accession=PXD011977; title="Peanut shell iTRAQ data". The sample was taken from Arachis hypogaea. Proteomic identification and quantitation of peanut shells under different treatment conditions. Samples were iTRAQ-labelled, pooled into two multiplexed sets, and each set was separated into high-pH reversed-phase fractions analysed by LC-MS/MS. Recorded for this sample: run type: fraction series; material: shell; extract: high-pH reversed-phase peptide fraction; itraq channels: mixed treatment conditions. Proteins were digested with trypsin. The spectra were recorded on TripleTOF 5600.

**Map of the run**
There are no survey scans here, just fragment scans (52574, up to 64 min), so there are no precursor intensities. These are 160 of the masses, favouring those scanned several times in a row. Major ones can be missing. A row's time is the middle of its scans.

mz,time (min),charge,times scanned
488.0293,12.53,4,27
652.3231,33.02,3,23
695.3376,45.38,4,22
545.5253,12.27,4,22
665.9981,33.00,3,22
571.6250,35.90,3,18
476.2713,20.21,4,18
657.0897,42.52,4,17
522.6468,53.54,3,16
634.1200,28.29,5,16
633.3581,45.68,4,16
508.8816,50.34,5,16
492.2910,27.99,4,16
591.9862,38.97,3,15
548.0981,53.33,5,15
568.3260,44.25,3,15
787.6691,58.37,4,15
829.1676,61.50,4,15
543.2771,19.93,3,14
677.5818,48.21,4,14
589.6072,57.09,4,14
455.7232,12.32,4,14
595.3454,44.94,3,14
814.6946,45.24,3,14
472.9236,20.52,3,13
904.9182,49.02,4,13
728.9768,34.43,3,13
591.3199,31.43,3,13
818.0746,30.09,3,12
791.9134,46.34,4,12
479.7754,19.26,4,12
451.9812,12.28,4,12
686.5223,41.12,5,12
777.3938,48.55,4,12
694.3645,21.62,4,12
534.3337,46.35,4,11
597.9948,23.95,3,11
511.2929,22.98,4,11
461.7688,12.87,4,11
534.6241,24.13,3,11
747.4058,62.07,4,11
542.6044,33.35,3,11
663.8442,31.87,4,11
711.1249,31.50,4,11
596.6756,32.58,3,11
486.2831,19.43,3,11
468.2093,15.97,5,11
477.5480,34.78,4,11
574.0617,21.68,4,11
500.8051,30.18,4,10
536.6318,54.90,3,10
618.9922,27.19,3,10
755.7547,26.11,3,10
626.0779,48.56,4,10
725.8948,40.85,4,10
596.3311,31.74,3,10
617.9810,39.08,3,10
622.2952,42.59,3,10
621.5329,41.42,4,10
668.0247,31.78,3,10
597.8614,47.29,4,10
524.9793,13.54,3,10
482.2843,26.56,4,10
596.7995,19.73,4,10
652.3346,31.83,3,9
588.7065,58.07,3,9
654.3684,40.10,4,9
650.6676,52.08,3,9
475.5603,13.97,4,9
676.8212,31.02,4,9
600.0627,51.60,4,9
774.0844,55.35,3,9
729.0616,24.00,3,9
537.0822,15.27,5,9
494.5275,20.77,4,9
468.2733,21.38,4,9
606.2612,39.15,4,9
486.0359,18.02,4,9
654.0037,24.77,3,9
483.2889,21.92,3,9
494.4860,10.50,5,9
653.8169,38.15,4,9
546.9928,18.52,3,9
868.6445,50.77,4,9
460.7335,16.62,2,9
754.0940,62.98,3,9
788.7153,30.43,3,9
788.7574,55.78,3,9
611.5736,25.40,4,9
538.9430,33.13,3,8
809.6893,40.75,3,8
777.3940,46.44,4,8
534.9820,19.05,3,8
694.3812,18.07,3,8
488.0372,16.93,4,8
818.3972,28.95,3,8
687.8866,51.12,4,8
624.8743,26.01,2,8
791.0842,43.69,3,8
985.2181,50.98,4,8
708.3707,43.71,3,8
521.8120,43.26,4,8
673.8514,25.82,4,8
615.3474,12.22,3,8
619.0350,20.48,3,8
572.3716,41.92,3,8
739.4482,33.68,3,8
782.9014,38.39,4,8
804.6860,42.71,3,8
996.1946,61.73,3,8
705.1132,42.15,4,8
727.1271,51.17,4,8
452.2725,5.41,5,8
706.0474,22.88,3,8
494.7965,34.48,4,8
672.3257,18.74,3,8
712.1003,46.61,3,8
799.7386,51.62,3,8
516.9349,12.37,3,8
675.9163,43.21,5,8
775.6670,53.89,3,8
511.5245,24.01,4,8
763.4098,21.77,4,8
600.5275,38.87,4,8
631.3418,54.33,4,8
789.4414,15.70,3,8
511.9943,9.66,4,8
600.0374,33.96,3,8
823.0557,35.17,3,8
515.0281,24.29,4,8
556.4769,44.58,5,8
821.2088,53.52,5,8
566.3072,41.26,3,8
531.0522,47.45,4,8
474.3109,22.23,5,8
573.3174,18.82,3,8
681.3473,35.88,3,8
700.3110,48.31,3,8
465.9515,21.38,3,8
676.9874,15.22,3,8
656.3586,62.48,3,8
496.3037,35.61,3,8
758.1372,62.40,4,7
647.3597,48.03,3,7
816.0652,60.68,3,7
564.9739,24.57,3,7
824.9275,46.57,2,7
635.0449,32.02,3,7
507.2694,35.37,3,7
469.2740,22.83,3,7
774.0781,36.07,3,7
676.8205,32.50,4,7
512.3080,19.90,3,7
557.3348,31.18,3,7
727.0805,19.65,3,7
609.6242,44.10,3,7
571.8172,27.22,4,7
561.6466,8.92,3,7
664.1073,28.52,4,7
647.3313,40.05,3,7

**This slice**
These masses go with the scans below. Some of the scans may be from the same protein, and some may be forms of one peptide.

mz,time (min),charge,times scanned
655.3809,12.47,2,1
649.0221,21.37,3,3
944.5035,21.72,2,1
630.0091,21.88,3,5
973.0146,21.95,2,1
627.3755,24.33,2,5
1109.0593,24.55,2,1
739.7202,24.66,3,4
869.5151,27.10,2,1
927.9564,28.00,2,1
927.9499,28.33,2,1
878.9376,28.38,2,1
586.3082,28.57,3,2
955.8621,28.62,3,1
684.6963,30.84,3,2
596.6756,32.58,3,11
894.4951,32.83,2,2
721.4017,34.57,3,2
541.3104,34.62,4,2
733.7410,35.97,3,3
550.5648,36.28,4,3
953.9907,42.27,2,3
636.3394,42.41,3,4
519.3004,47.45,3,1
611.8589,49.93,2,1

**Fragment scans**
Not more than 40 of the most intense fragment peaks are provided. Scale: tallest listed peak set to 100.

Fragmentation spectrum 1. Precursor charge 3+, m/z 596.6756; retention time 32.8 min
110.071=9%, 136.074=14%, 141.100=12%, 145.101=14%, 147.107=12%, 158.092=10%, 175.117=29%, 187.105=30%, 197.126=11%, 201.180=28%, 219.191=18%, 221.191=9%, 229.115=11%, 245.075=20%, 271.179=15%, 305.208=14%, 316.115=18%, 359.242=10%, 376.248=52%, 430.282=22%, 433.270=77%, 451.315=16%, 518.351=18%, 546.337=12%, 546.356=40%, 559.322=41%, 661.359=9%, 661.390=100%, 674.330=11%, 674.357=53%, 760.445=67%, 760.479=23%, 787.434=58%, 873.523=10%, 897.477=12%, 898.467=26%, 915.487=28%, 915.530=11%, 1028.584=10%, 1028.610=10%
Marked peaks: 175.117 (y1 +R); 359.242 (y3 +AL); 430.282 (y4 +A); 559.322 (y5 +E); 674.357 (y6 +D); 787.434 (y7 +I); 915.487 (y8 +Q); 1028.584 (y9 +I); 376.248 (b1 +(+304.21)-A); 433.270 (b2 +G); 546.356 (b3 +I); 661.390 (b4 +N(+0.98)); 760.445 (b5 +V); 873.523 (b6 +I); 158.092 (y1-NH3); 271.179 (y2-NH3); 897.477 (y8-H2O); 898.467 (y8-NH3); 518.351 (a3); 245.075 (int. DE); 316.115 (int. DEA)
Possible peptides:
1. (+304.21)-AGIN(+0.98)VIQIDEAALR (high)
Source protein: 5-methyltetrahydropteroyltriglutamate--homocysteine S-methyltransferase (Ahy_A06g029153, A0A445CSG3)

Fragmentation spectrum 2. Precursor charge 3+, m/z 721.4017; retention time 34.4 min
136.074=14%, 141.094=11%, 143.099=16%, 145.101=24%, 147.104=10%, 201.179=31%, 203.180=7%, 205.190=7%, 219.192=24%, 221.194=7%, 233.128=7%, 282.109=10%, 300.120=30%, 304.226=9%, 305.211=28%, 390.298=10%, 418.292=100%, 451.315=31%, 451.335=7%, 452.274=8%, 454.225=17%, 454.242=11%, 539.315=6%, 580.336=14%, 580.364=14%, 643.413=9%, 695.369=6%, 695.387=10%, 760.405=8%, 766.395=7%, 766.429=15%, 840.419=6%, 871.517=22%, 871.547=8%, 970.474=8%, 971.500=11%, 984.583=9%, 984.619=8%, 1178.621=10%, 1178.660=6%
Marked peaks: 451.315 (y1 +K(+304.21)); 580.364 (y2 +E); 695.387 (y3 +D); 766.429 (y4 +A); 1178.621 (y8); 760.405 (y11^2+ +LDL); 418.292 (b1 +(+304.21)-I); 643.413 (b4 +PAG); 871.517 (b6 +LD); 984.619 (b7 +L); 695.369 (y10-NH3^2+); 390.298 (a1); 282.109 (int. PSD-H2O); 300.120 (int. PSD); 305.211 (tag ion)
Possible peptides:
1. (+304.21)-IPAGLDLPSDIADEK(+304.21) (high)
Source protein: Phosphoglycerate mutase-like protein (Ahy_A07g033346, A0A445C914)

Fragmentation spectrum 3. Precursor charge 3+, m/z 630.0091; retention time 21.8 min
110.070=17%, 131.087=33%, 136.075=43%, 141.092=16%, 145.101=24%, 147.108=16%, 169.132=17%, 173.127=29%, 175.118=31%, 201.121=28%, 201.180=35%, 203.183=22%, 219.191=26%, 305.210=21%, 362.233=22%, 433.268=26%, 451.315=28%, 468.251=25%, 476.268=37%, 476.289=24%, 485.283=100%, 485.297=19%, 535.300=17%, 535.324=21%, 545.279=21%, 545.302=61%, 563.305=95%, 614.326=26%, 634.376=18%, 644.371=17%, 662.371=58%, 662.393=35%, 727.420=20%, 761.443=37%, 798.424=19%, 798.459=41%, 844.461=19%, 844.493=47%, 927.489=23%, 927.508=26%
Marked peaks: 175.118 (y1 +R); 485.283 (y4 +PVN); 614.326 (y5 +E); 927.489 (y8 +EAL); 362.233 (b1 +(+304.21)-G); 476.268 (b2 +N); 563.305 (b3 +S); 662.371 (b4 +V); 761.443 (b5 +V); 468.251 (y4-NH3); 545.302 (b3-H2O); 644.371 (b4-H2O); 844.493 (b6-H2O); 173.127 (int. VT-CO); 201.121 (int. VT); 305.210 (tag ion)
Possible peptides:
1. (+304.21)-GNSVVTVEALEPVNR (high)
Source protein: Small nuclear ribonucleoprotein G (Ahy_A06g030616, A0A445CWU1)

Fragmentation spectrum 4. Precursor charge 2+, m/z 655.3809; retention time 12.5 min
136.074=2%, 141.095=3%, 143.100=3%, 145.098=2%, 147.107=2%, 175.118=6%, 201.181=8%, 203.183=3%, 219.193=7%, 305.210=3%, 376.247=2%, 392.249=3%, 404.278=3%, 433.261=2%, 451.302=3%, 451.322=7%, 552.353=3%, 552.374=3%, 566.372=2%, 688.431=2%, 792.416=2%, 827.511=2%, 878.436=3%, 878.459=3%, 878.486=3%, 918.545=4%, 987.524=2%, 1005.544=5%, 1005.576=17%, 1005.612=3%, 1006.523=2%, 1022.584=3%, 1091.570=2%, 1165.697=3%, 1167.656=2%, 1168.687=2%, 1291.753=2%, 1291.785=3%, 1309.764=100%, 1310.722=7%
Marked peaks: 175.118 (y1 +R); 688.431 (y6); 392.249 (b1 +(+304.21)-S); 1022.584 (b7); 792.416 (b5-H2O); 1309.764 (prec); 305.210 (tag ion)
Possible peptides:
1. (+304.21)-STETSLVLR (fairly high)
Source protein: protein-tyrosine-phosphatase (Ahy_A09g041571, A0A445BD55)

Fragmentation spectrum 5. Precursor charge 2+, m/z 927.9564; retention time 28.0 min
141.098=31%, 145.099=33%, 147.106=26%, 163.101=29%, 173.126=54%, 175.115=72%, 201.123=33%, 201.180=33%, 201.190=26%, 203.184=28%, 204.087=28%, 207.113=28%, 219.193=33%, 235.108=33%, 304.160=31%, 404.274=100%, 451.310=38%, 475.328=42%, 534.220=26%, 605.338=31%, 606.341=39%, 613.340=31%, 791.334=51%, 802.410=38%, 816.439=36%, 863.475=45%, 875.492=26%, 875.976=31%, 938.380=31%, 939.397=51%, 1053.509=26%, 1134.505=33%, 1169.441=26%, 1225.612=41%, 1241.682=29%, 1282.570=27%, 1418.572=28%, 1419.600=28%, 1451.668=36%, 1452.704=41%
Marked peaks: 802.410 (y7); 1134.505 (y10 +GC(+57.02)D); 1451.668 (y13 +AVF); 404.274 (b1 +(+304.21)-V); 613.340 (y5-NH3)
Possible peptides:
1. (+304.21)-VAVFGC(+57.02)DGDQLVDR (low)
Source protein: Alpha/beta hydrolase fold-3 domain-containing protein (Ahy_B09g100189, A0A444XW04), if the peptide is right

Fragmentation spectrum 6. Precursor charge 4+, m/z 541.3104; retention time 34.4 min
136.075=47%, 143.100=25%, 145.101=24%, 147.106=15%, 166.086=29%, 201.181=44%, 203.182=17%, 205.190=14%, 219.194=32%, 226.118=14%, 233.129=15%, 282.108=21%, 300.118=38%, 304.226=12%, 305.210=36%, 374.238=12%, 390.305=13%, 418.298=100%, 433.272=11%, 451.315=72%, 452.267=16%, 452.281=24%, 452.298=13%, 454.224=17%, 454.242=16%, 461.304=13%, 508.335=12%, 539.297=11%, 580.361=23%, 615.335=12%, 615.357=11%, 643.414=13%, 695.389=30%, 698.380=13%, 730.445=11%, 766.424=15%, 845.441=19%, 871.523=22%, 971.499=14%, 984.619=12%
The same neutral mass as scan 2, in a different charge state and at about the same time. The peaks in common include scan 2's b1, b4, b6, b7, y1, y2, y3 and y4.
Marked peaks: 451.315 (y1 +K(+304.21)); 580.361 (y2 +E); 695.389 (y3 +D); 766.424 (y4 +A); 418.298 (b1 +(+304.21)-I); 643.414 (b4 +PAG); 871.523 (b6 +LD); 984.619 (b7 +L); 390.305 (a1); 226.118 (int. PAG); 282.108 (int. PSD-H2O); 300.118 (int. PSD)
Possible peptides:
1. (+304.21)-IPAGLDLPSDIADEK(+304.21) (high)
Source protein: Phosphoglycerate mutase-like protein (Ahy_A07g033346, A0A445C914)

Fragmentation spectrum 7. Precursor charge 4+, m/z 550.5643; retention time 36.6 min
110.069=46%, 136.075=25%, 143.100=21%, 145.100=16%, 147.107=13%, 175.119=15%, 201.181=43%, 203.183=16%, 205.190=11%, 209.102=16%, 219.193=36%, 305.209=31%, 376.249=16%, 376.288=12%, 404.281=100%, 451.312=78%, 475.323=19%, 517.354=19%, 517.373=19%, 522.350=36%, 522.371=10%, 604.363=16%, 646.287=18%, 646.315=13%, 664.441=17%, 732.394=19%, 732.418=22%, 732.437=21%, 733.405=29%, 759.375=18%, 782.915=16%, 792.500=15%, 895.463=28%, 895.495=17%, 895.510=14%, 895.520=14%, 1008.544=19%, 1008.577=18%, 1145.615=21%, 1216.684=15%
Marked peaks: 451.312 (y1 +K(+304.21)); 522.350 (y2 +A); 404.281 (b1 +(+304.21)-V); 475.323 (b2 +A); 604.363 (b3 +E); 732.418 (b4 +Q); 895.495 (b5 +Y); 1008.577 (b6 +I); 1145.615 (b7 +H); 1216.684 (b8 +A); 782.915 (b11^2+ +FSN); 376.288 (a1); 209.102 (int. HA); 110.069 (H immonium); 136.075 (Y immonium)
Possible peptides:
1. (+304.21)-VAEQYIHAFSNIAK(+304.21) (high)
Source protein: Band 7 domain-containing protein (Ahy_B10g103993, A0A444X4I1)

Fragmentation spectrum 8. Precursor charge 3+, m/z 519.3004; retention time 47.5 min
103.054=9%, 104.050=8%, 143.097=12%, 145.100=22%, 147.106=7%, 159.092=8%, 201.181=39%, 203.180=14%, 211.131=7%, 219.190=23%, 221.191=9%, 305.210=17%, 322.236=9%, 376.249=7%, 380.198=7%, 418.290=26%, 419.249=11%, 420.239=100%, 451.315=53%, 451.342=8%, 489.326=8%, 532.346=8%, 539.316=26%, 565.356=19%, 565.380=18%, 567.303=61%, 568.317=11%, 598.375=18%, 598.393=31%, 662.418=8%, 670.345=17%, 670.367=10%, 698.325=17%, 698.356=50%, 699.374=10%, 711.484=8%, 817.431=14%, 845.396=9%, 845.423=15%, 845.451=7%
Marked peaks: 451.315 (y1 +K(+304.21)); 598.393 (y2 +F); 711.484 (y3 +L); 420.239 (b1 +(+304.21)-D); 567.303 (b2 +F); 698.356 (b3 +M); 845.423 (b4 +F); 539.316 (a2); 670.345 (a3); 817.431 (a4)
Possible peptides:
1. (+304.21)-DFMFLFK(+304.21) (fairly high)
Source protein: Glycosyltransferase (Ahy_A09g042858, A0A445BGY1)

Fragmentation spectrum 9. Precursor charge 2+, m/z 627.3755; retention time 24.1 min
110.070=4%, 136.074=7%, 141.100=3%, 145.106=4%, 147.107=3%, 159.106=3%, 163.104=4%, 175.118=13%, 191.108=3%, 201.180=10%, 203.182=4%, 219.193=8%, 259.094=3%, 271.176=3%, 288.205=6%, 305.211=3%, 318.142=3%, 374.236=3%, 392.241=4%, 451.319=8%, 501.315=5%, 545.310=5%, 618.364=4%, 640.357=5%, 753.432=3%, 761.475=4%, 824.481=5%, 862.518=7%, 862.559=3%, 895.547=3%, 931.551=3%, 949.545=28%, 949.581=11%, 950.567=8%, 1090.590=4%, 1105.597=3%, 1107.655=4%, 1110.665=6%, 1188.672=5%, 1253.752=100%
Marked peaks: 175.118 (y1 +R); 288.205 (y2 +I); 501.315 (y5 +AAA); 761.475 (y7 +FI); 862.518 (y8 +T); 392.241 (b1 +(+304.21)-S); 640.357 (b3 +TF); 753.432 (b4 +I); 824.481 (b5 +A); 271.176 (y2-NH3); 618.364 (prec-H2O^2+); 1253.752 (prec); 305.211 (tag ion)
Possible peptides:
1. (+304.21)-STFIAAAIR (high)
Source protein: Thylakoid lumenal 29 kDa protein, chloroplastic (Ahy_B07g086175, A0A444Y967)

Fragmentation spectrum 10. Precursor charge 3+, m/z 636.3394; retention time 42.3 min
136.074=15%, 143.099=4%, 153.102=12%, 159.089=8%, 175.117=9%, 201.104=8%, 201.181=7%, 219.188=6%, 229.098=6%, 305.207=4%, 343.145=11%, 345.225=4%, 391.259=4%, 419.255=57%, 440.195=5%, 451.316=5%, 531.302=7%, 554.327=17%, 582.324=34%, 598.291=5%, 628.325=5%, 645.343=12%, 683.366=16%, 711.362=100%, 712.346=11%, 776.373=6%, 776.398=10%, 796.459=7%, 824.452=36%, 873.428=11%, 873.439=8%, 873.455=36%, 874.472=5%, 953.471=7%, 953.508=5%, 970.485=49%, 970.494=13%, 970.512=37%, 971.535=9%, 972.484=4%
Marked peaks: 175.117 (y1 +R); 345.225 (y3 +GI); 531.302 (y4 +W); 645.343 (y5 +N); 776.398 (y6 +M); 873.439 (y7 +P); 970.494 (y8 +P); 419.255 (b1 +(+304.21)-N); 582.324 (b2 +Y); 711.362 (b3 +E); 824.452 (b4 +I); 628.325 (y5-NH3); 953.471 (y8-NH3); 391.259 (a1); 554.327 (a2); 683.366 (a3); 201.104 (int. PM-CO); 229.098 (int. PM); 343.145 (int. PMN); 440.195 (int. PPMN); 136.074 (Y immonium); 159.089 (W immonium)
Possible peptides:
1. (+304.21)-NYEIIPPMNWGIR (high)
Source protein: Band 7 domain-containing protein (Ahy_B10g103993, A0A444X4I1)

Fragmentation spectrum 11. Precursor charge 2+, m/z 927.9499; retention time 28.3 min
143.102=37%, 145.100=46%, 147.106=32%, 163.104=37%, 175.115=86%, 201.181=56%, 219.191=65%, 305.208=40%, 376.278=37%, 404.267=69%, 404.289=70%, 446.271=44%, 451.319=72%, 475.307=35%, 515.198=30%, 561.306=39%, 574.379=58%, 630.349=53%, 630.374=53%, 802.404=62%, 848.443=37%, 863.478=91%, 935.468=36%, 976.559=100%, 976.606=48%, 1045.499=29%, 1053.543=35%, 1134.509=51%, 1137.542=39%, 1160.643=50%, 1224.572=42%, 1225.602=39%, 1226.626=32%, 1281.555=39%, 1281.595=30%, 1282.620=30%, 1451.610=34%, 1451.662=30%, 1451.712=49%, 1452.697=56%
Marked peaks: 175.115 (y1 +R); 630.349 (y5); 802.404 (y7 +GD); 1281.555 (y11); 1451.662 (y13 +AV); 404.289 (b1 +(+304.21)-V); 574.379 (b3 +AV); 1053.543 (b7); 1225.602 (b9 +GD)
Possible peptides:
1. (+304.21)-VAVFGC(+57.02)DGDQLVDR (fairly high)
Source protein: Alpha/beta hydrolase fold-3 domain-containing protein (Ahy_B09g100189, A0A444XW04)

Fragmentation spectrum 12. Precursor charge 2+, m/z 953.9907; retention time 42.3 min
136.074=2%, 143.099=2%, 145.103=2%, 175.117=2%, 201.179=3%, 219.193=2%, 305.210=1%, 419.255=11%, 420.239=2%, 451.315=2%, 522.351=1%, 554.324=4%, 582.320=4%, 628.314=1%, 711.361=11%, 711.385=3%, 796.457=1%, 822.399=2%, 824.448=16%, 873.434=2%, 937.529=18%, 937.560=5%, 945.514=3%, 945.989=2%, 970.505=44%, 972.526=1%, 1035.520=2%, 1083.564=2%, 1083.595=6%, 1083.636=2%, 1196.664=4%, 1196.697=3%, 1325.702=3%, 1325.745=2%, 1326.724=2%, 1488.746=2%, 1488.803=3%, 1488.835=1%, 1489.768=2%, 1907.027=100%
The same neutral mass as scan 10, at another charge and at about the same time. Recurring here: that scan's b1, b2, b3, b4, y1, y7 and y8.
Marked peaks: 175.117 (y1 +R); 873.434 (y7); 970.505 (y8 +P); 1083.564 (y9 +I); 1196.664 (y10 +I); 1325.702 (y11 +E); 1488.746 (y12 +Y); 419.255 (b1 +(+304.21)-N); 582.320 (b2 +Y); 711.361 (b3 +E); 824.448 (b4 +I); 937.529 (b5 +I); 628.314 (y5-NH3); 554.324 (a2); 945.514 (prec-NH3^2+); 136.074 (Y immonium); 305.210 (tag ion)
Possible peptides:
1. (+304.21)-NYEIIPPMNWGIR (high)
Source protein: Band 7 domain-containing protein (Ahy_B10g103993, A0A444X4I1)

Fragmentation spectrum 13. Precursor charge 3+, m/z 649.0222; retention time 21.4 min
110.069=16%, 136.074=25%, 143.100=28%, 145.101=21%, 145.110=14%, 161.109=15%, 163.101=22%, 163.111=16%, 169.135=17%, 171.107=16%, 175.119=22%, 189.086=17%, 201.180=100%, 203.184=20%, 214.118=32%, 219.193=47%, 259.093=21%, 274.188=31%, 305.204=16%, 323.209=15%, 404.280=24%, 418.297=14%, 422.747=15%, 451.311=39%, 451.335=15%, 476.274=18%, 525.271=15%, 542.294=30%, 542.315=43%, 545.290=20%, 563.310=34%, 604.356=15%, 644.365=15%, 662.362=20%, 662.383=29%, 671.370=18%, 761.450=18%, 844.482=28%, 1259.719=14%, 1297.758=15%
Against scan 3, the neutral mass is about 57.04 Da heavier. The peaks in common include that scan's b2, b3, b4 and b5. Shifted by that mass: that scan's y4 to 542.315 (y5 here).
Marked peaks: 542.315 (y5); 542.294 (y10^2+); 476.274 (b2 +(+304.21)-GN); 563.310 (b3 +S); 662.383 (b4 +V); 761.450 (b5 +V); 525.271 (y5-NH3); 545.290 (b3-H2O); 644.365 (b4-H2O); 844.482 (b6-H2O)
Possible peptides:
1. (+304.21)-GNSVVTVEALEPVNRG (fairly high)
Source protein: Small nuclear ribonucleoprotein G (Ahy_A06g030616, A0A445CWU1)

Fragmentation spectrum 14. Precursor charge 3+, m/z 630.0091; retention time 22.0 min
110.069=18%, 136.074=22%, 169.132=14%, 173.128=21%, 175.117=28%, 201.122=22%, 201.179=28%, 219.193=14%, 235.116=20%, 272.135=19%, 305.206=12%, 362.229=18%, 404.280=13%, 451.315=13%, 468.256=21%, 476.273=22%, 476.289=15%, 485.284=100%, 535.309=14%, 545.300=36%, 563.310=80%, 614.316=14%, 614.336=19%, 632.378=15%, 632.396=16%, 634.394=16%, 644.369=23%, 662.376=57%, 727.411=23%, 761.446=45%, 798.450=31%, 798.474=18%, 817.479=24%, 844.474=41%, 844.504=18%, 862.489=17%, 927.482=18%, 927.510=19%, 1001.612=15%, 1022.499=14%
The same precursor as scan 3 and at about the same time. Recurring here: that scan's b2, b3, b4, b5, y1, y4, y5 and y8.
Marked peaks: 175.117 (y1 +R); 485.284 (y4 +PVN); 614.316 (y5 +E); 727.411 (y6 +L); 798.450 (y7 +A); 927.482 (y8 +E); 362.229 (b1 +(+304.21)-G); 476.273 (b2 +N); 563.310 (b3 +S); 662.376 (b4 +V); 761.446 (b5 +V); 862.489 (b6 +T); 272.135 (y2-NH3); 468.256 (y4-NH3); 545.300 (b3-H2O); 644.369 (b4-H2O); 844.474 (b6-H2O); 535.309 (a3); 173.128 (int. VT-CO); 201.122 (int. VT)
Possible peptides:
1. (+304.21)-GNSVVTVEALEPVNR (high)
Source protein: Small nuclear ribonucleoprotein G (Ahy_A06g030616, A0A445CWU1)

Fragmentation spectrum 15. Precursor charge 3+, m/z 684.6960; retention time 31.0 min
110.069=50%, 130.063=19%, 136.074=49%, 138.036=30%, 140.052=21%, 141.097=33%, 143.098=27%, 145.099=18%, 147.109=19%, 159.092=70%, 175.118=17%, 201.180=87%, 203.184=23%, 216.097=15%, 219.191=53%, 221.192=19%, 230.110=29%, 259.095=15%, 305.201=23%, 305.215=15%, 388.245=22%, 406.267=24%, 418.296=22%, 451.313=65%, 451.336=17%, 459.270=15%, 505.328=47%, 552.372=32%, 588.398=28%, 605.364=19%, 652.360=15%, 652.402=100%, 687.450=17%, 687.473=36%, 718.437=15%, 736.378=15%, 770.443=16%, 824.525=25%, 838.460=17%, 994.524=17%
Marked peaks: 451.313 (y1 +K(+304.21)); 552.372 (y2 +T); 770.443 (y4 +SM); 406.267 (b1 +(+304.21)-T); 505.328 (b2 +V); 652.402 (b3 +F); 838.460 (b4 +W); 994.524 (b6-H2O); 159.092 (W immonium); 305.215 (tag ion)
Possible peptides:
1. (+304.21)-TVFWSSAAQSMTK(+304.21) (high)
Source protein: 5-methyltetrahydropteroyltriglutamate--homocysteine S-methyltransferase (Ahy_A06g029153, A0A445CSG3)

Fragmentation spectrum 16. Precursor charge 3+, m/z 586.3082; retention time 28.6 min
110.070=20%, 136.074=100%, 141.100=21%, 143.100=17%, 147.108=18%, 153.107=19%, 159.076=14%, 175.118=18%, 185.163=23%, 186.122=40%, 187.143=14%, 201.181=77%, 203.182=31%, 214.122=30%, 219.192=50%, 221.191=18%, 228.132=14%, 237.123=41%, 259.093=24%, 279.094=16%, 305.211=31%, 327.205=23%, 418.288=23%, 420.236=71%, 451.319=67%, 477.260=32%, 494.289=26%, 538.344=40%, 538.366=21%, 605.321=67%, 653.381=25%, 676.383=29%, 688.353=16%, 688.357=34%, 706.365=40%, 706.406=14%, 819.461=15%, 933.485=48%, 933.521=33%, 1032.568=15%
Marked peaks: 175.118 (y1 +R); 676.383 (b3 +(+304.21)-LEE); 136.074 (Y immonium); 305.211 (tag ion)
Possible peptides:
1. (+304.21)-LEEYGSAIQDATR (low)
2. (+304.21)-ELEDDVVDSK(+304.21) (very low)
Another sequence also explains some of the peaks.
Source protein: Serine/threonine-protein phosphatase 5 (Ahy_B07g088588, A0A444YEY2), if the peptide is right

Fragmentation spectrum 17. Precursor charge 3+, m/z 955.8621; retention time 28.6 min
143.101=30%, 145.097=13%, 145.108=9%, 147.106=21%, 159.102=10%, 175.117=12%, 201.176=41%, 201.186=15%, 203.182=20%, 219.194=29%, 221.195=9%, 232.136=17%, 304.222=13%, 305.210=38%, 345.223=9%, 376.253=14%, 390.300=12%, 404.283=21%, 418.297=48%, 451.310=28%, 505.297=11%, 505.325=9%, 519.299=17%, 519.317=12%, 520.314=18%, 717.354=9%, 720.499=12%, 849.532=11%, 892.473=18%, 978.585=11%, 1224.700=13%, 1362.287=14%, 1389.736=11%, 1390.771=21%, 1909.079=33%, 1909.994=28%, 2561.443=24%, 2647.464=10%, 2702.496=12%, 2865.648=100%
Marked peaks: 451.310 (y1 +K(+304.21)); 720.499 (y3 +IR); 849.532 (y4 +E); 978.585 (y5 +E); 1224.700 (y15^2+); 418.297 (b1 +(+304.21)-I); 505.325 (b2 +S); 892.473 (b5 +EEE); 390.300 (a1); 305.210 (tag ion)
Possible peptides:
1. (+304.21)-ISEEEYVTSIK(+304.21)EEIRK(+304.21) (fairly high)
Source protein: 5-methyltetrahydropteroyltriglutamate--homocysteine S-methyltransferase (Ahy_A06g029153, A0A445CSG3)

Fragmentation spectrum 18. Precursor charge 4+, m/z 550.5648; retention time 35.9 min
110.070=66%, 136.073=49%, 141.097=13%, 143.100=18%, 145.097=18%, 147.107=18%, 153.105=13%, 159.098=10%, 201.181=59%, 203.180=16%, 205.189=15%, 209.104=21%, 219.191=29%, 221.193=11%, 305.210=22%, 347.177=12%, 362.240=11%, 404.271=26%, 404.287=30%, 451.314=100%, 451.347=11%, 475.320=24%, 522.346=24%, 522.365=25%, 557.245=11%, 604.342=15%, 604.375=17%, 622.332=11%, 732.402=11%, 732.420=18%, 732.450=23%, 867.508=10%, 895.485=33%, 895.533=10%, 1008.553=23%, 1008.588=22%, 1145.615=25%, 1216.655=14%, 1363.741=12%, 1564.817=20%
Same precursor as scan 7. The peaks in common include that scan's b1, b2, b4, b5, b7, y1 and y2.
Marked peaks: 451.314 (y1 +K(+304.21)); 522.346 (y2 +A); 404.287 (b1 +(+304.21)-V); 475.320 (b2 +A); 732.420 (b4 +EQ); 895.485 (b5 +Y); 1008.553 (b6 +I); 1145.615 (b7 +H); 1216.655 (b8 +A); 1363.741 (b9 +F); 1564.817 (b11 +SN); 732.450 (y4-NH3); 209.104 (int. HA); 110.070 (H immonium); 136.073 (Y immonium); 305.210 (tag ion)
Possible peptides:
1. (+304.21)-VAEQYIHAFSNIAK(+304.21) (high)
Source protein: Band 7 domain-containing protein (Ahy_B10g103993, A0A444X4I1)

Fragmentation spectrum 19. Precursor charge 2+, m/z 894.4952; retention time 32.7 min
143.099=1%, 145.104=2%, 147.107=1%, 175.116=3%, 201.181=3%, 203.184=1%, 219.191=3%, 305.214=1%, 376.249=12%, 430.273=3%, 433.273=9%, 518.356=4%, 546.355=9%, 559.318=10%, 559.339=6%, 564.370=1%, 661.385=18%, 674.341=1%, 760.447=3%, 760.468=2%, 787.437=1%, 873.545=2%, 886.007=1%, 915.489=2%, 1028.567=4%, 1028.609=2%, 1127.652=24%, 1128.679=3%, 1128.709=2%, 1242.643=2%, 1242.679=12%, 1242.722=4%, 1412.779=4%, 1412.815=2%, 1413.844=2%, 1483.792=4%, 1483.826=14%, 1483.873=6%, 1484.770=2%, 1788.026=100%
The same neutral mass as scan 1, at another charge and at about the same time. The peaks in common include scan 1's b4, b5, y1, y4, y5, y7, y8 and y9.
Marked peaks: 175.116 (y1 +R); 430.273 (y4 +AAL); 559.318 (y5 +E); 674.341 (y6 +D); 787.437 (y7 +I); 915.489 (y8 +Q); 1028.567 (y9 +I); 1127.652 (y10 +V); 1242.679 (y11 +N(+0.98)); 1412.779 (y13 +GI); 376.249 (b1 +(+304.21)-A); 433.273 (b2 +G); 546.355 (b3 +I); 661.385 (b4 +N(+0.98)); 760.447 (b5 +V); 873.545 (b6 +I); 1483.792 (b12-NH3); 518.356 (a3); 886.007 (prec-NH3^2+); 1788.026 (prec); 305.214 (tag ion)
Possible peptides:
1. (+304.21)-AGIN(+0.98)VIQIDEAALR (high)
Source protein: 5-methyltetrahydropteroyltriglutamate--homocysteine S-methyltransferase (Ahy_A06g029153, A0A445CSG3)

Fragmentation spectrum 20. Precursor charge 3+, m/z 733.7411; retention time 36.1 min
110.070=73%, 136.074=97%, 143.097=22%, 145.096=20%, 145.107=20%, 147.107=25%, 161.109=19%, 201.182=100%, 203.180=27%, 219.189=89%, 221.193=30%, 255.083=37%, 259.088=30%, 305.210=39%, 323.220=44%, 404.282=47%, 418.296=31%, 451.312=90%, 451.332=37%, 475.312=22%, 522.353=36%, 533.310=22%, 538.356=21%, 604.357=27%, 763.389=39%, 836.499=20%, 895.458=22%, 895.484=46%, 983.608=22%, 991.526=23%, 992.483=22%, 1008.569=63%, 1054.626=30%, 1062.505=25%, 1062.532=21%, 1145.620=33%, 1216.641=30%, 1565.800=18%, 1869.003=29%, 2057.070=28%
The same neutral mass as scan 7, at another charge and at about the same time. The peaks in common include that scan's b1, b2, b3, b5, b6, b7, y1 and y2.
Marked peaks: 451.312 (y1 +K(+304.21)); 522.353 (y2 +A); 836.499 (y5 +SNI); 1054.626 (y7 +AF); 404.282 (b1 +(+304.21)-V); 475.312 (b2 +A); 604.357 (b3 +E); 895.484 (b5 +QY); 1008.569 (b6 +I); 1145.620 (b7 +H); 1216.641 (b8 +A); 991.526 (b6-NH3); 110.070 (H immonium); 136.074 (Y immonium); 305.210 (tag ion)
Possible peptides:
1. (+304.21)-VAEQYIHAFSNIAK(+304.21) (high)
Source protein: Band 7 domain-containing protein (Ahy_B10g103993, A0A444X4I1)

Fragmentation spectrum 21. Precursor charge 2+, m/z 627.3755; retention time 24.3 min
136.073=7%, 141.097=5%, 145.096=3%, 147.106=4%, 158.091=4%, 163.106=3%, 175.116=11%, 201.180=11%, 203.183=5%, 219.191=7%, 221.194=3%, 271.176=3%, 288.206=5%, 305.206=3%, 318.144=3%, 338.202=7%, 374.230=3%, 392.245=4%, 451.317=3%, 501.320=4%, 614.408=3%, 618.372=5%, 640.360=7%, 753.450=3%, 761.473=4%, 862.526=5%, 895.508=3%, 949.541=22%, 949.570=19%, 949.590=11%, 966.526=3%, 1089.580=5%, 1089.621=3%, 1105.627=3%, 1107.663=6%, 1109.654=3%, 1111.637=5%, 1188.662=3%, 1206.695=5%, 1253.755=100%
Same precursor as scan 9 and at about the same time. Shared peaks include scan 9's b1, b3, b4, y1, y2, y5, y7 and y8.
Marked peaks: 175.116 (y1 +R); 288.206 (y2 +I); 501.320 (y5 +AAA); 614.408 (y6 +I); 761.473 (y7 +F); 862.526 (y8 +T); 392.245 (b1 +(+304.21)-S); 640.360 (b3 +TF); 753.450 (b4 +I); 895.508 (b6 +AA); 158.091 (y1-NH3); 271.176 (y2-NH3); 618.372 (prec-H2O^2+); 1253.755 (prec)
Possible peptides:
1. (+304.21)-STFIAAAIR (high)
Source protein: Thylakoid lumenal 29 kDa protein, chloroplastic (Ahy_B07g086175, A0A444Y967)

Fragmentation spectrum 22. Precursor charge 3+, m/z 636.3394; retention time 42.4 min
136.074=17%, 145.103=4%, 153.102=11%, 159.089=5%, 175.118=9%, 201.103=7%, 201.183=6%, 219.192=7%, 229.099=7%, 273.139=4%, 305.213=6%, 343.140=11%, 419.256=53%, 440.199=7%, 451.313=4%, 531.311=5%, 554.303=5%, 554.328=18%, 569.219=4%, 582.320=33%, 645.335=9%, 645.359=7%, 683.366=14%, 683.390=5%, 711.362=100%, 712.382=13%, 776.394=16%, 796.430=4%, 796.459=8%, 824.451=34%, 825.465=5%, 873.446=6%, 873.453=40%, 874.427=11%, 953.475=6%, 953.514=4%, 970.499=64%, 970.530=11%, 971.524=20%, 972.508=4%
The same precursor as scan 10 and at about the same time. The peaks in common include scan 10's b2, b3, b4, y1, y4, y6, y7 and y8.
Marked peaks: 175.118 (y1 +R); 531.311 (y4 +WGI); 776.394 (y6 +MN); 873.446 (y7 +P); 970.499 (y8 +P); 419.256 (b1 +(+304.21)-N); 582.320 (b2 +Y); 711.362 (b3 +E); 824.451 (b4 +I); 953.475 (y8-NH3); 554.328 (a2); 683.366 (a3); 796.459 (a4); 229.099 (int. PM); 440.199 (int. PPMN); 136.074 (Y immonium); 159.089 (W immonium); 305.213 (tag ion)
Possible peptides:
1. (+304.21)-NYEIIPPMNWGIR (high)
Source protein: Band 7 domain-containing protein (Ahy_B10g103993, A0A444X4I1)

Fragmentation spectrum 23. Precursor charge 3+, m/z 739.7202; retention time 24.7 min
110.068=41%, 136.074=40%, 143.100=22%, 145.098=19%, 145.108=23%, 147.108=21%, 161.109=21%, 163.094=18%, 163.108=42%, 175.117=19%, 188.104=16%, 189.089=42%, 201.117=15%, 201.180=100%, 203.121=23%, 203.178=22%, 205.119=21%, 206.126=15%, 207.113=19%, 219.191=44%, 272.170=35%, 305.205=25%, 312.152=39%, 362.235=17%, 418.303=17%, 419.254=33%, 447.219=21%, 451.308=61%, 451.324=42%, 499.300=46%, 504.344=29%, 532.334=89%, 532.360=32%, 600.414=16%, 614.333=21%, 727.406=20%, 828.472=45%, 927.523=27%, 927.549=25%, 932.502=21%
Marked peaks: 175.117 (y1 +R); 272.170 (y2 +P); 499.300 (y4 +QV); 614.333 (y5 +D); 727.406 (y6 +L); 828.472 (y7 +T); 927.523 (y8 +V); 362.235 (b1 +(+304.21)-G); 419.254 (b2 +G); 532.334 (b3 +L); 932.502 (b7); 504.344 (a3)
Possible peptides:
1. (+304.21)-GGLPTDSGDSVVTLDQVPR (high)
Source protein: Macro domain-containing protein (Ahy_B03g062507, A0A444ZUE9)

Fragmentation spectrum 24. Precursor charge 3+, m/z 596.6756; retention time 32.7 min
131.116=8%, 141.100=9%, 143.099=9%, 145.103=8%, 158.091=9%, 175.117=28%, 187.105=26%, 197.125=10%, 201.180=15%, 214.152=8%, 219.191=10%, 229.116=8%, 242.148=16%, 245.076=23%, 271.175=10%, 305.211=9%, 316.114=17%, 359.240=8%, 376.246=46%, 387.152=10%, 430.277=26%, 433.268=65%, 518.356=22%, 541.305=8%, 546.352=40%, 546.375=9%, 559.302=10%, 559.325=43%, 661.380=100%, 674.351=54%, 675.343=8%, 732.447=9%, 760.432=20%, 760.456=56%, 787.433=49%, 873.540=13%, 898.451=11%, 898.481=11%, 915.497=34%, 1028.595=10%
The same precursor as scan 1 and at about the same time. The peaks in common include scan 1's b6, y1, y3, y4, y5, y6, y7 and y8.
Marked peaks: 175.117 (y1 +R); 359.240 (y3 +AL); 430.277 (y4 +A); 559.325 (y5 +E); 674.351 (y6 +D); 787.433 (y7 +I); 915.497 (y8 +Q); 376.246 (b1 +(+304.21)-A); 433.268 (b2 +G); 546.352 (b3 +I); 661.380 (b4 +N(+0.98)); 760.456 (b5 +V); 873.540 (b6 +I); 158.091 (y1-NH3); 271.175 (y2-NH3); 541.305 (y5-H2O); 898.451 (y8-NH3); 518.356 (a3); 242.148 (int. IQ); 245.076 (int. DE); 316.114 (int. DEA); 387.152 (int. DEAA); 305.211 (tag ion)
Possible peptides:
1. (+304.21)-AGIN(+0.98)VIQIDEAALR (high)
Source protein: 5-methyltetrahydropteroyltriglutamate--homocysteine S-methyltransferase (Ahy_A06g029153, A0A445CSG3)

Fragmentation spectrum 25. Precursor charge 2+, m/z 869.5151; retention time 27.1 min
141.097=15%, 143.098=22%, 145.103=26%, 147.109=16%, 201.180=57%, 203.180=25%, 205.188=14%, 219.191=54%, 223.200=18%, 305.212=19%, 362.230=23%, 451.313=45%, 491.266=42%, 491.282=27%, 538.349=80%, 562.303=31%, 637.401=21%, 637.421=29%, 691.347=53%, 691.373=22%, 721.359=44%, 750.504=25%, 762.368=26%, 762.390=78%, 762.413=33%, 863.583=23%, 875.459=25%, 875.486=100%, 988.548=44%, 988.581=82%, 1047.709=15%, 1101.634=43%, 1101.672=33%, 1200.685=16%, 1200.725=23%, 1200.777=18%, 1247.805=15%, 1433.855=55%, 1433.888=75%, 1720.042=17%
Marked peaks: 451.313 (y1 +K(+304.21)); 538.349 (y2 +S); 637.421 (y3 +V); 750.504 (y4 +L); 863.583 (y5 +L); 1047.709 (y7 +AI); 1247.805 (y9 +AE); 362.230 (b1 +(+304.21)-G); 491.282 (b2 +E); 562.303 (b3 +A); 691.347 (b4 +E); 762.390 (b5 +A); 875.486 (b6 +I); 988.548 (b7 +L); 1101.634 (b8 +L); 1200.725 (b9 +V); 305.212 (tag ion)
Possible peptides:
1. (+304.21)-GEAEAILLVSK(+304.21) (high)
Source protein: Band 7 domain-containing protein (Ahy_B10g103993, A0A444X4I1)

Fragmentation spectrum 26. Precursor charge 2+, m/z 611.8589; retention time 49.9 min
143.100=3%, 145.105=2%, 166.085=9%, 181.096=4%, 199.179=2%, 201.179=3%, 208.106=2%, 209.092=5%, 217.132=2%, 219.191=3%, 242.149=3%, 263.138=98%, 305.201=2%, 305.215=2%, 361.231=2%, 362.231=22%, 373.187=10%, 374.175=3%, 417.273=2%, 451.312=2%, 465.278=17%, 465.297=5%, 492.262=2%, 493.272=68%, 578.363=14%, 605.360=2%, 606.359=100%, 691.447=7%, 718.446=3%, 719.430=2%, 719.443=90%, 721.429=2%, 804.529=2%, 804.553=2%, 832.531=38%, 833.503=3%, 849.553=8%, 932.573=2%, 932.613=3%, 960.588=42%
Marked peaks: 166.085 (y1 +F); 263.138 (y2 +P); 362.231 (b1 +(+304.21)-G); 493.272 (b2 +M); 606.359 (b3 +I); 719.443 (b4 +L); 832.531 (b5 +I); 960.588 (b6 +Q); 373.187 (y3-H2O); 374.175 (y3-NH3); 465.278 (a2); 578.363 (a3); 691.447 (a4); 804.529 (a5); 242.149 (int. IQ)
Possible peptides:
1. (+304.21)-GMILIQPF (high)
Source protein: Alpha/beta hydrolase fold-3 domain-containing protein (Ahy_B09g100189, A0A444XW04)

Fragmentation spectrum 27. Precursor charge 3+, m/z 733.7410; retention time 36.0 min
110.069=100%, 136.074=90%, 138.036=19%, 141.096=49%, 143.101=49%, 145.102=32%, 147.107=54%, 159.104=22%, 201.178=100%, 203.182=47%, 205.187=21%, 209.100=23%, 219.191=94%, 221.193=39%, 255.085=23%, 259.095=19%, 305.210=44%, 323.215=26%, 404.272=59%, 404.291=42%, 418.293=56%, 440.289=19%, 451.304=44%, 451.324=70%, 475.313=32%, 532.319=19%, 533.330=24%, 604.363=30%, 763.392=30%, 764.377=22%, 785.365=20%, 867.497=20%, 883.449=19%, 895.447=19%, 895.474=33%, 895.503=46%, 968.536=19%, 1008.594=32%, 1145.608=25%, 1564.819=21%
Same precursor as scan 20 and at about the same time. The peaks in common include that scan's b2, b3, b5 and b7.
Marked peaks: 451.324 (y1 +K(+304.21)); 475.313 (b2 +(+304.21)-VA); 604.363 (b3 +E); 895.474 (b5 +QY); 1145.608 (b7 +IH); 1564.819 (b11); 110.069 (H immonium); 136.074 (Y immonium); 305.210 (tag ion)
Possible peptides:
1. (+304.21)-VAEQYIHAFSNIAK(+304.21) (fairly high)
Source protein: Band 7 domain-containing protein (Ahy_B10g103993, A0A444X4I1)

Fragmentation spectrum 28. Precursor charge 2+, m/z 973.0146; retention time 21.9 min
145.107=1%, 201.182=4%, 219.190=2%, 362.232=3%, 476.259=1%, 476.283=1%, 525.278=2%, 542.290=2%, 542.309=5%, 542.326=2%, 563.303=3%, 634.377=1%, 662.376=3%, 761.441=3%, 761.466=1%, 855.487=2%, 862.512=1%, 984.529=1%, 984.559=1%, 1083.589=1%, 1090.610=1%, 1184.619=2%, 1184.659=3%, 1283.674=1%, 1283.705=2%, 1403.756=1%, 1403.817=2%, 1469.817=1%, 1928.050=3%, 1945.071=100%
Same neutral mass as scan 13, at another charge. Recurring here: scan 13's b2, b3, b4, b5, y5 and y10^2+.
Marked peaks: 542.309 (y5); 984.529 (y9); 1083.589 (y10 +V); 542.290 (y10^2+); 1184.619 (y11 +T); 1283.705 (y12 +V); 1469.817 (y14 +SV); 362.232 (b1 +(+304.21)-G); 476.283 (b2 +N); 563.303 (b3 +S); 662.376 (b4 +V); 761.441 (b5 +V); 1090.610 (b8 +TVE); 1403.756 (b11 +ALE); 525.278 (y5-NH3); 1945.071 (prec)
Possible peptides:
1. (+304.21)-GNSVVTVEALEPVNRG (high)
Source protein: Small nuclear ribonucleoprotein G (Ahy_A06g030616, A0A445CWU1)

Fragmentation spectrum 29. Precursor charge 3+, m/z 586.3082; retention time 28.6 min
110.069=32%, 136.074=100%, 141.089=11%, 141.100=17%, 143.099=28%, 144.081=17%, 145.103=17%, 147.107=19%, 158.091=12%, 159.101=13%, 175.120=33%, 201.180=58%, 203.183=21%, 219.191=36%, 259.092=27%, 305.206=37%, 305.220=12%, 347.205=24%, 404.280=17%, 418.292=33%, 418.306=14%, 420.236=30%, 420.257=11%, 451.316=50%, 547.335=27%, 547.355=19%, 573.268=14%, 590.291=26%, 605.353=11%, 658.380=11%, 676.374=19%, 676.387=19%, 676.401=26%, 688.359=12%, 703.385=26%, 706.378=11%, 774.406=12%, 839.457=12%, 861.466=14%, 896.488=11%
Marked peaks: 175.120 (y1 +R); 347.205 (y3 +AT); 590.291 (y5 +QD); 703.385 (y6 +I); 774.406 (y7 +A); 418.292 (b1 +(+304.21)-L); 547.335 (b2 +E); 676.387 (b3 +E); 839.457 (b4 +Y); 158.091 (y1-NH3); 573.268 (y5-NH3); 658.380 (b3-H2O); 136.074 (Y immonium)
Possible peptides:
1. (+304.21)-LEEYGSAIQDATR (high)
Source protein: Serine/threonine-protein phosphatase 5 (Ahy_B07g088588, A0A444YEY2)

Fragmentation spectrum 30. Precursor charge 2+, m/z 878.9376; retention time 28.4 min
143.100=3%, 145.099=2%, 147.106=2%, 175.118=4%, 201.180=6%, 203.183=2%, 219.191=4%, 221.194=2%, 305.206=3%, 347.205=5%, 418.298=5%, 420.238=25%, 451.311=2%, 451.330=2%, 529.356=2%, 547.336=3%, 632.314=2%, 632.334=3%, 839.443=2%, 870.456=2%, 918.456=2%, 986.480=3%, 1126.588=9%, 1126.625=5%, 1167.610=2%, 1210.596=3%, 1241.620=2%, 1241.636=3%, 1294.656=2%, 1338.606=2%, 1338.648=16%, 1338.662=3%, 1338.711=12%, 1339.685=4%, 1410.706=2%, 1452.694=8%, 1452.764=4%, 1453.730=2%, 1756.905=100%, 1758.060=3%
Same neutral mass as scan 29, at another charge and at about the same time. The peaks in common include scan 29's b1, b2, b4, y1 and y3.
Marked peaks: 175.118 (y1 +R); 347.205 (y3 +AT); 918.456 (y9); 418.298 (b1 +(+304.21)-L); 547.336 (b2 +E); 839.443 (b4 +EY); 1167.610 (b8); 1410.706 (b10 +QD); 870.456 (prec-NH3^2+); 1756.905 (prec)
Possible peptides:
1. (+304.21)-LEEYGSAIQDATR (fairly high)
Source protein: Serine/threonine-protein phosphatase 5 (Ahy_B07g088588, A0A444YEY2)

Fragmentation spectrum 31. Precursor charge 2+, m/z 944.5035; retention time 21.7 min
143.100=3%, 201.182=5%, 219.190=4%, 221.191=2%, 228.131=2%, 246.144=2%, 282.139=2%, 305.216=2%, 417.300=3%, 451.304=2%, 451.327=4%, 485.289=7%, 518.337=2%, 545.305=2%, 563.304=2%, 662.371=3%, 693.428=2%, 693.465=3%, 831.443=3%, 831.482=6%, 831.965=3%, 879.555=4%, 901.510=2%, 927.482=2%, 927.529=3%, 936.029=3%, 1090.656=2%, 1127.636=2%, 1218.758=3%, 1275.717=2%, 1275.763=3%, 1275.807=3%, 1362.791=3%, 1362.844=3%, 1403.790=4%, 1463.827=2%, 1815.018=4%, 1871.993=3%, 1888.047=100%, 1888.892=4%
Same neutral mass as scan 3, at another charge and at about the same time. Shared peaks include scan 3's b3, b4 and y8.
Marked peaks: 927.482 (y8); 563.304 (b3 +(+304.21)-GNS); 662.371 (b4 +V)
Possible peptides:
1. (+304.21)-GNSVVTVEALEPVNR (fairly high)
Source protein: Small nuclear ribonucleoprotein G (Ahy_A06g030616, A0A445CWU1)

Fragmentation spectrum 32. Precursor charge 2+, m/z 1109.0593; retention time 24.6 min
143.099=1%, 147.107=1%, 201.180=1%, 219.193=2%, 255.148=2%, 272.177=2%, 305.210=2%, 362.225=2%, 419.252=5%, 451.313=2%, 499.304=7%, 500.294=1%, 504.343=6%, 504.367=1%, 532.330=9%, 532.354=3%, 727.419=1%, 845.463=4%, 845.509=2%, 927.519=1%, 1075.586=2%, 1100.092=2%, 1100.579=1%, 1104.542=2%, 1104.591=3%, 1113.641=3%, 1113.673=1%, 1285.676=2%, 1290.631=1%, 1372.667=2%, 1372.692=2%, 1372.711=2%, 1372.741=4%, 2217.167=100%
Same neutral mass as scan 23, in a different charge state and at about the same time. Recurring here: that scan's b2, b3, y2, y4, y6 and y8.
Marked peaks: 272.177 (y2 +PR); 499.304 (y4 +QV); 727.419 (y6 +LD); 927.519 (y8 +VT); 1113.641 (y10 +SV); 1285.676 (y12 +GD); 1372.711 (y13 +S); 419.252 (b2 +(+304.21)-GG); 532.330 (b3 +L); 845.463 (b6 +PTD); 1104.542 (b9 +SGD); 1290.631 (b11 +SV); 255.148 (y2-NH3); 504.343 (a3); 1100.092 (prec-H2O^2+); 1100.579 (prec-NH3^2+); 2217.167 (prec); 305.210 (tag ion)
Possible peptides:
1. (+304.21)-GGLPTDSGDSVVTLDQVPR (high)
Source protein: Macro domain-containing protein (Ahy_B03g062507, A0A444ZUE9)

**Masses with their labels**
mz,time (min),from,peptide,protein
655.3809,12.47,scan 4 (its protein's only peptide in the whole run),(+304.21)-STETSLVLR,protein-tyrosine-phosphatase (A0A445BD55) (rests on one peptide)
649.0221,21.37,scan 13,(+304.21)-GNSVVTVEALEPVNRG,Small nuclear ribonucleoprotein G (A0A445CWU1)
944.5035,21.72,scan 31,(+304.21)-GNSVVTVEALEPVNR,Small nuclear ribonucleoprotein G (A0A445CWU1)
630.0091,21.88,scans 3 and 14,(+304.21)-GNSVVTVEALEPVNR,Small nuclear ribonucleoprotein G (A0A445CWU1)
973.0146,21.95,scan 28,(+304.21)-GNSVVTVEALEPVNRG,Small nuclear ribonucleoprotein G (A0A445CWU1)
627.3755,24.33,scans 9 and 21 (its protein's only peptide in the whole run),(+304.21)-STFIAAAIR,"Thylakoid lumenal 29 kDa protein, chloroplastic (A0A444Y967) (rests on one peptide)"
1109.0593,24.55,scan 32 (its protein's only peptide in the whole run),(+304.21)-GGLPTDSGDSVVTLDQVPR,Macro domain-containing protein (A0A444ZUE9) (rests on one peptide)
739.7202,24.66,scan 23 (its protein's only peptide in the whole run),(+304.21)-GGLPTDSGDSVVTLDQVPR,Macro domain-containing protein (A0A444ZUE9) (rests on one peptide)
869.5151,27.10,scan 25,(+304.21)-GEAEAILLVSK(+304.21),Band 7 domain-containing protein (A0A444X4I1)
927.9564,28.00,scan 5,(+304.21)-VAVFGC(+57.02)DGDQLVDR (uncertain),"Alpha/beta hydrolase fold-3 domain-containing protein (A0A444XW04), if the peptide is right"
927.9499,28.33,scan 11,(+304.21)-VAVFGC(+57.02)DGDQLVDR,Alpha/beta hydrolase fold-3 domain-containing protein (A0A444XW04)
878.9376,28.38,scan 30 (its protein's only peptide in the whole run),(+304.21)-LEEYGSAIQDATR,Serine/threonine-protein phosphatase 5 (A0A444YEY2) (rests on one peptide)
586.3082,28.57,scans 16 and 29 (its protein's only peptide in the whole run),(+304.21)-LEEYGSAIQDATR,Serine/threonine-protein phosphatase 5 (A0A444YEY2) (rests on one peptide)
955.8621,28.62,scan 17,(+304.21)-ISEEEYVTSIK(+304.21)EEIRK(+304.21),5-methyltetrahydropteroyltriglutamate--homocysteine S-methyltransferase (A0A445CSG3)
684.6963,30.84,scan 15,(+304.21)-TVFWSSAAQSMTK(+304.21),5-methyltetrahydropteroyltriglutamate--homocysteine S-methyltransferase (A0A445CSG3)
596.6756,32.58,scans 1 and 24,(+304.21)-AGIN(+0.98)VIQIDEAALR,5-methyltetrahydropteroyltriglutamate--homocysteine S-methyltransferase (A0A445CSG3)
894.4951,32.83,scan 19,(+304.21)-AGIN(+0.98)VIQIDEAALR,5-methyltetrahydropteroyltriglutamate--homocysteine S-methyltransferase (A0A445CSG3)
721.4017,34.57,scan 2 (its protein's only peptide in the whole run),(+304.21)-IPAGLDLPSDIADEK(+304.21),Phosphoglycerate mutase-like protein (A0A445C914) (rests on one peptide)
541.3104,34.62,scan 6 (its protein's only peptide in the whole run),(+304.21)-IPAGLDLPSDIADEK(+304.21),Phosphoglycerate mutase-like protein (A0A445C914) (rests on one peptide)
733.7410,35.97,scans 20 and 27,(+304.21)-VAEQYIHAFSNIAK(+304.21),Band 7 domain-containing protein (A0A444X4I1)
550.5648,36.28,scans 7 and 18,(+304.21)-VAEQYIHAFSNIAK(+304.21),Band 7 domain-containing protein (A0A444X4I1)
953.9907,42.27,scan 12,(+304.21)-NYEIIPPMNWGIR,Band 7 domain-containing protein (A0A444X4I1)
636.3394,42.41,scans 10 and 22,(+304.21)-NYEIIPPMNWGIR,Band 7 domain-containing protein (A0A444X4I1)
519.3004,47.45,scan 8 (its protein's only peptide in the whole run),(+304.21)-DFMFLFK(+304.21),Glycosyltransferase (A0A445BGY1) (rests on one peptide)
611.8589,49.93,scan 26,(+304.21)-GMILIQPF,Alpha/beta hydrolase fold-3 domain-containing protein (A0A444XW04)

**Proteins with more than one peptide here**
- Scans 1, 15, 17, 19 and 24: 3 peptides of 5-methyltetrahydropteroyltriglutamate--homocysteine S-methyltransferase (Ahy_A06g029153, A0A445CSG3). These scans cover residues 458-473, 539-551 and 597-610 of its 763 residues.
- Scans 3, 13, 14, 28 and 31: 2 peptides of Small nuclear ribonucleoprotein G (Ahy_A06g030616, A0A445CWU1). These scans cover residues 64-79 of its 79 residues.
- Scans 7, 10, 12, 18, 20, 22, 25 and 27: 3 peptides of Band 7 domain-containing protein (Ahy_B10g103993, A0A444X4I1). These scans cover residues 57-69, 272-282 and 297-310 of its 395 residues.
- Scans 11 and 26: 2 peptides of Alpha/beta hydrolase fold-3 domain-containing protein (Ahy_B09g100189, A0A444XW04). These scans cover residues 229-236 and 300-313 of its 359 residues. Scan 5 may belong here too.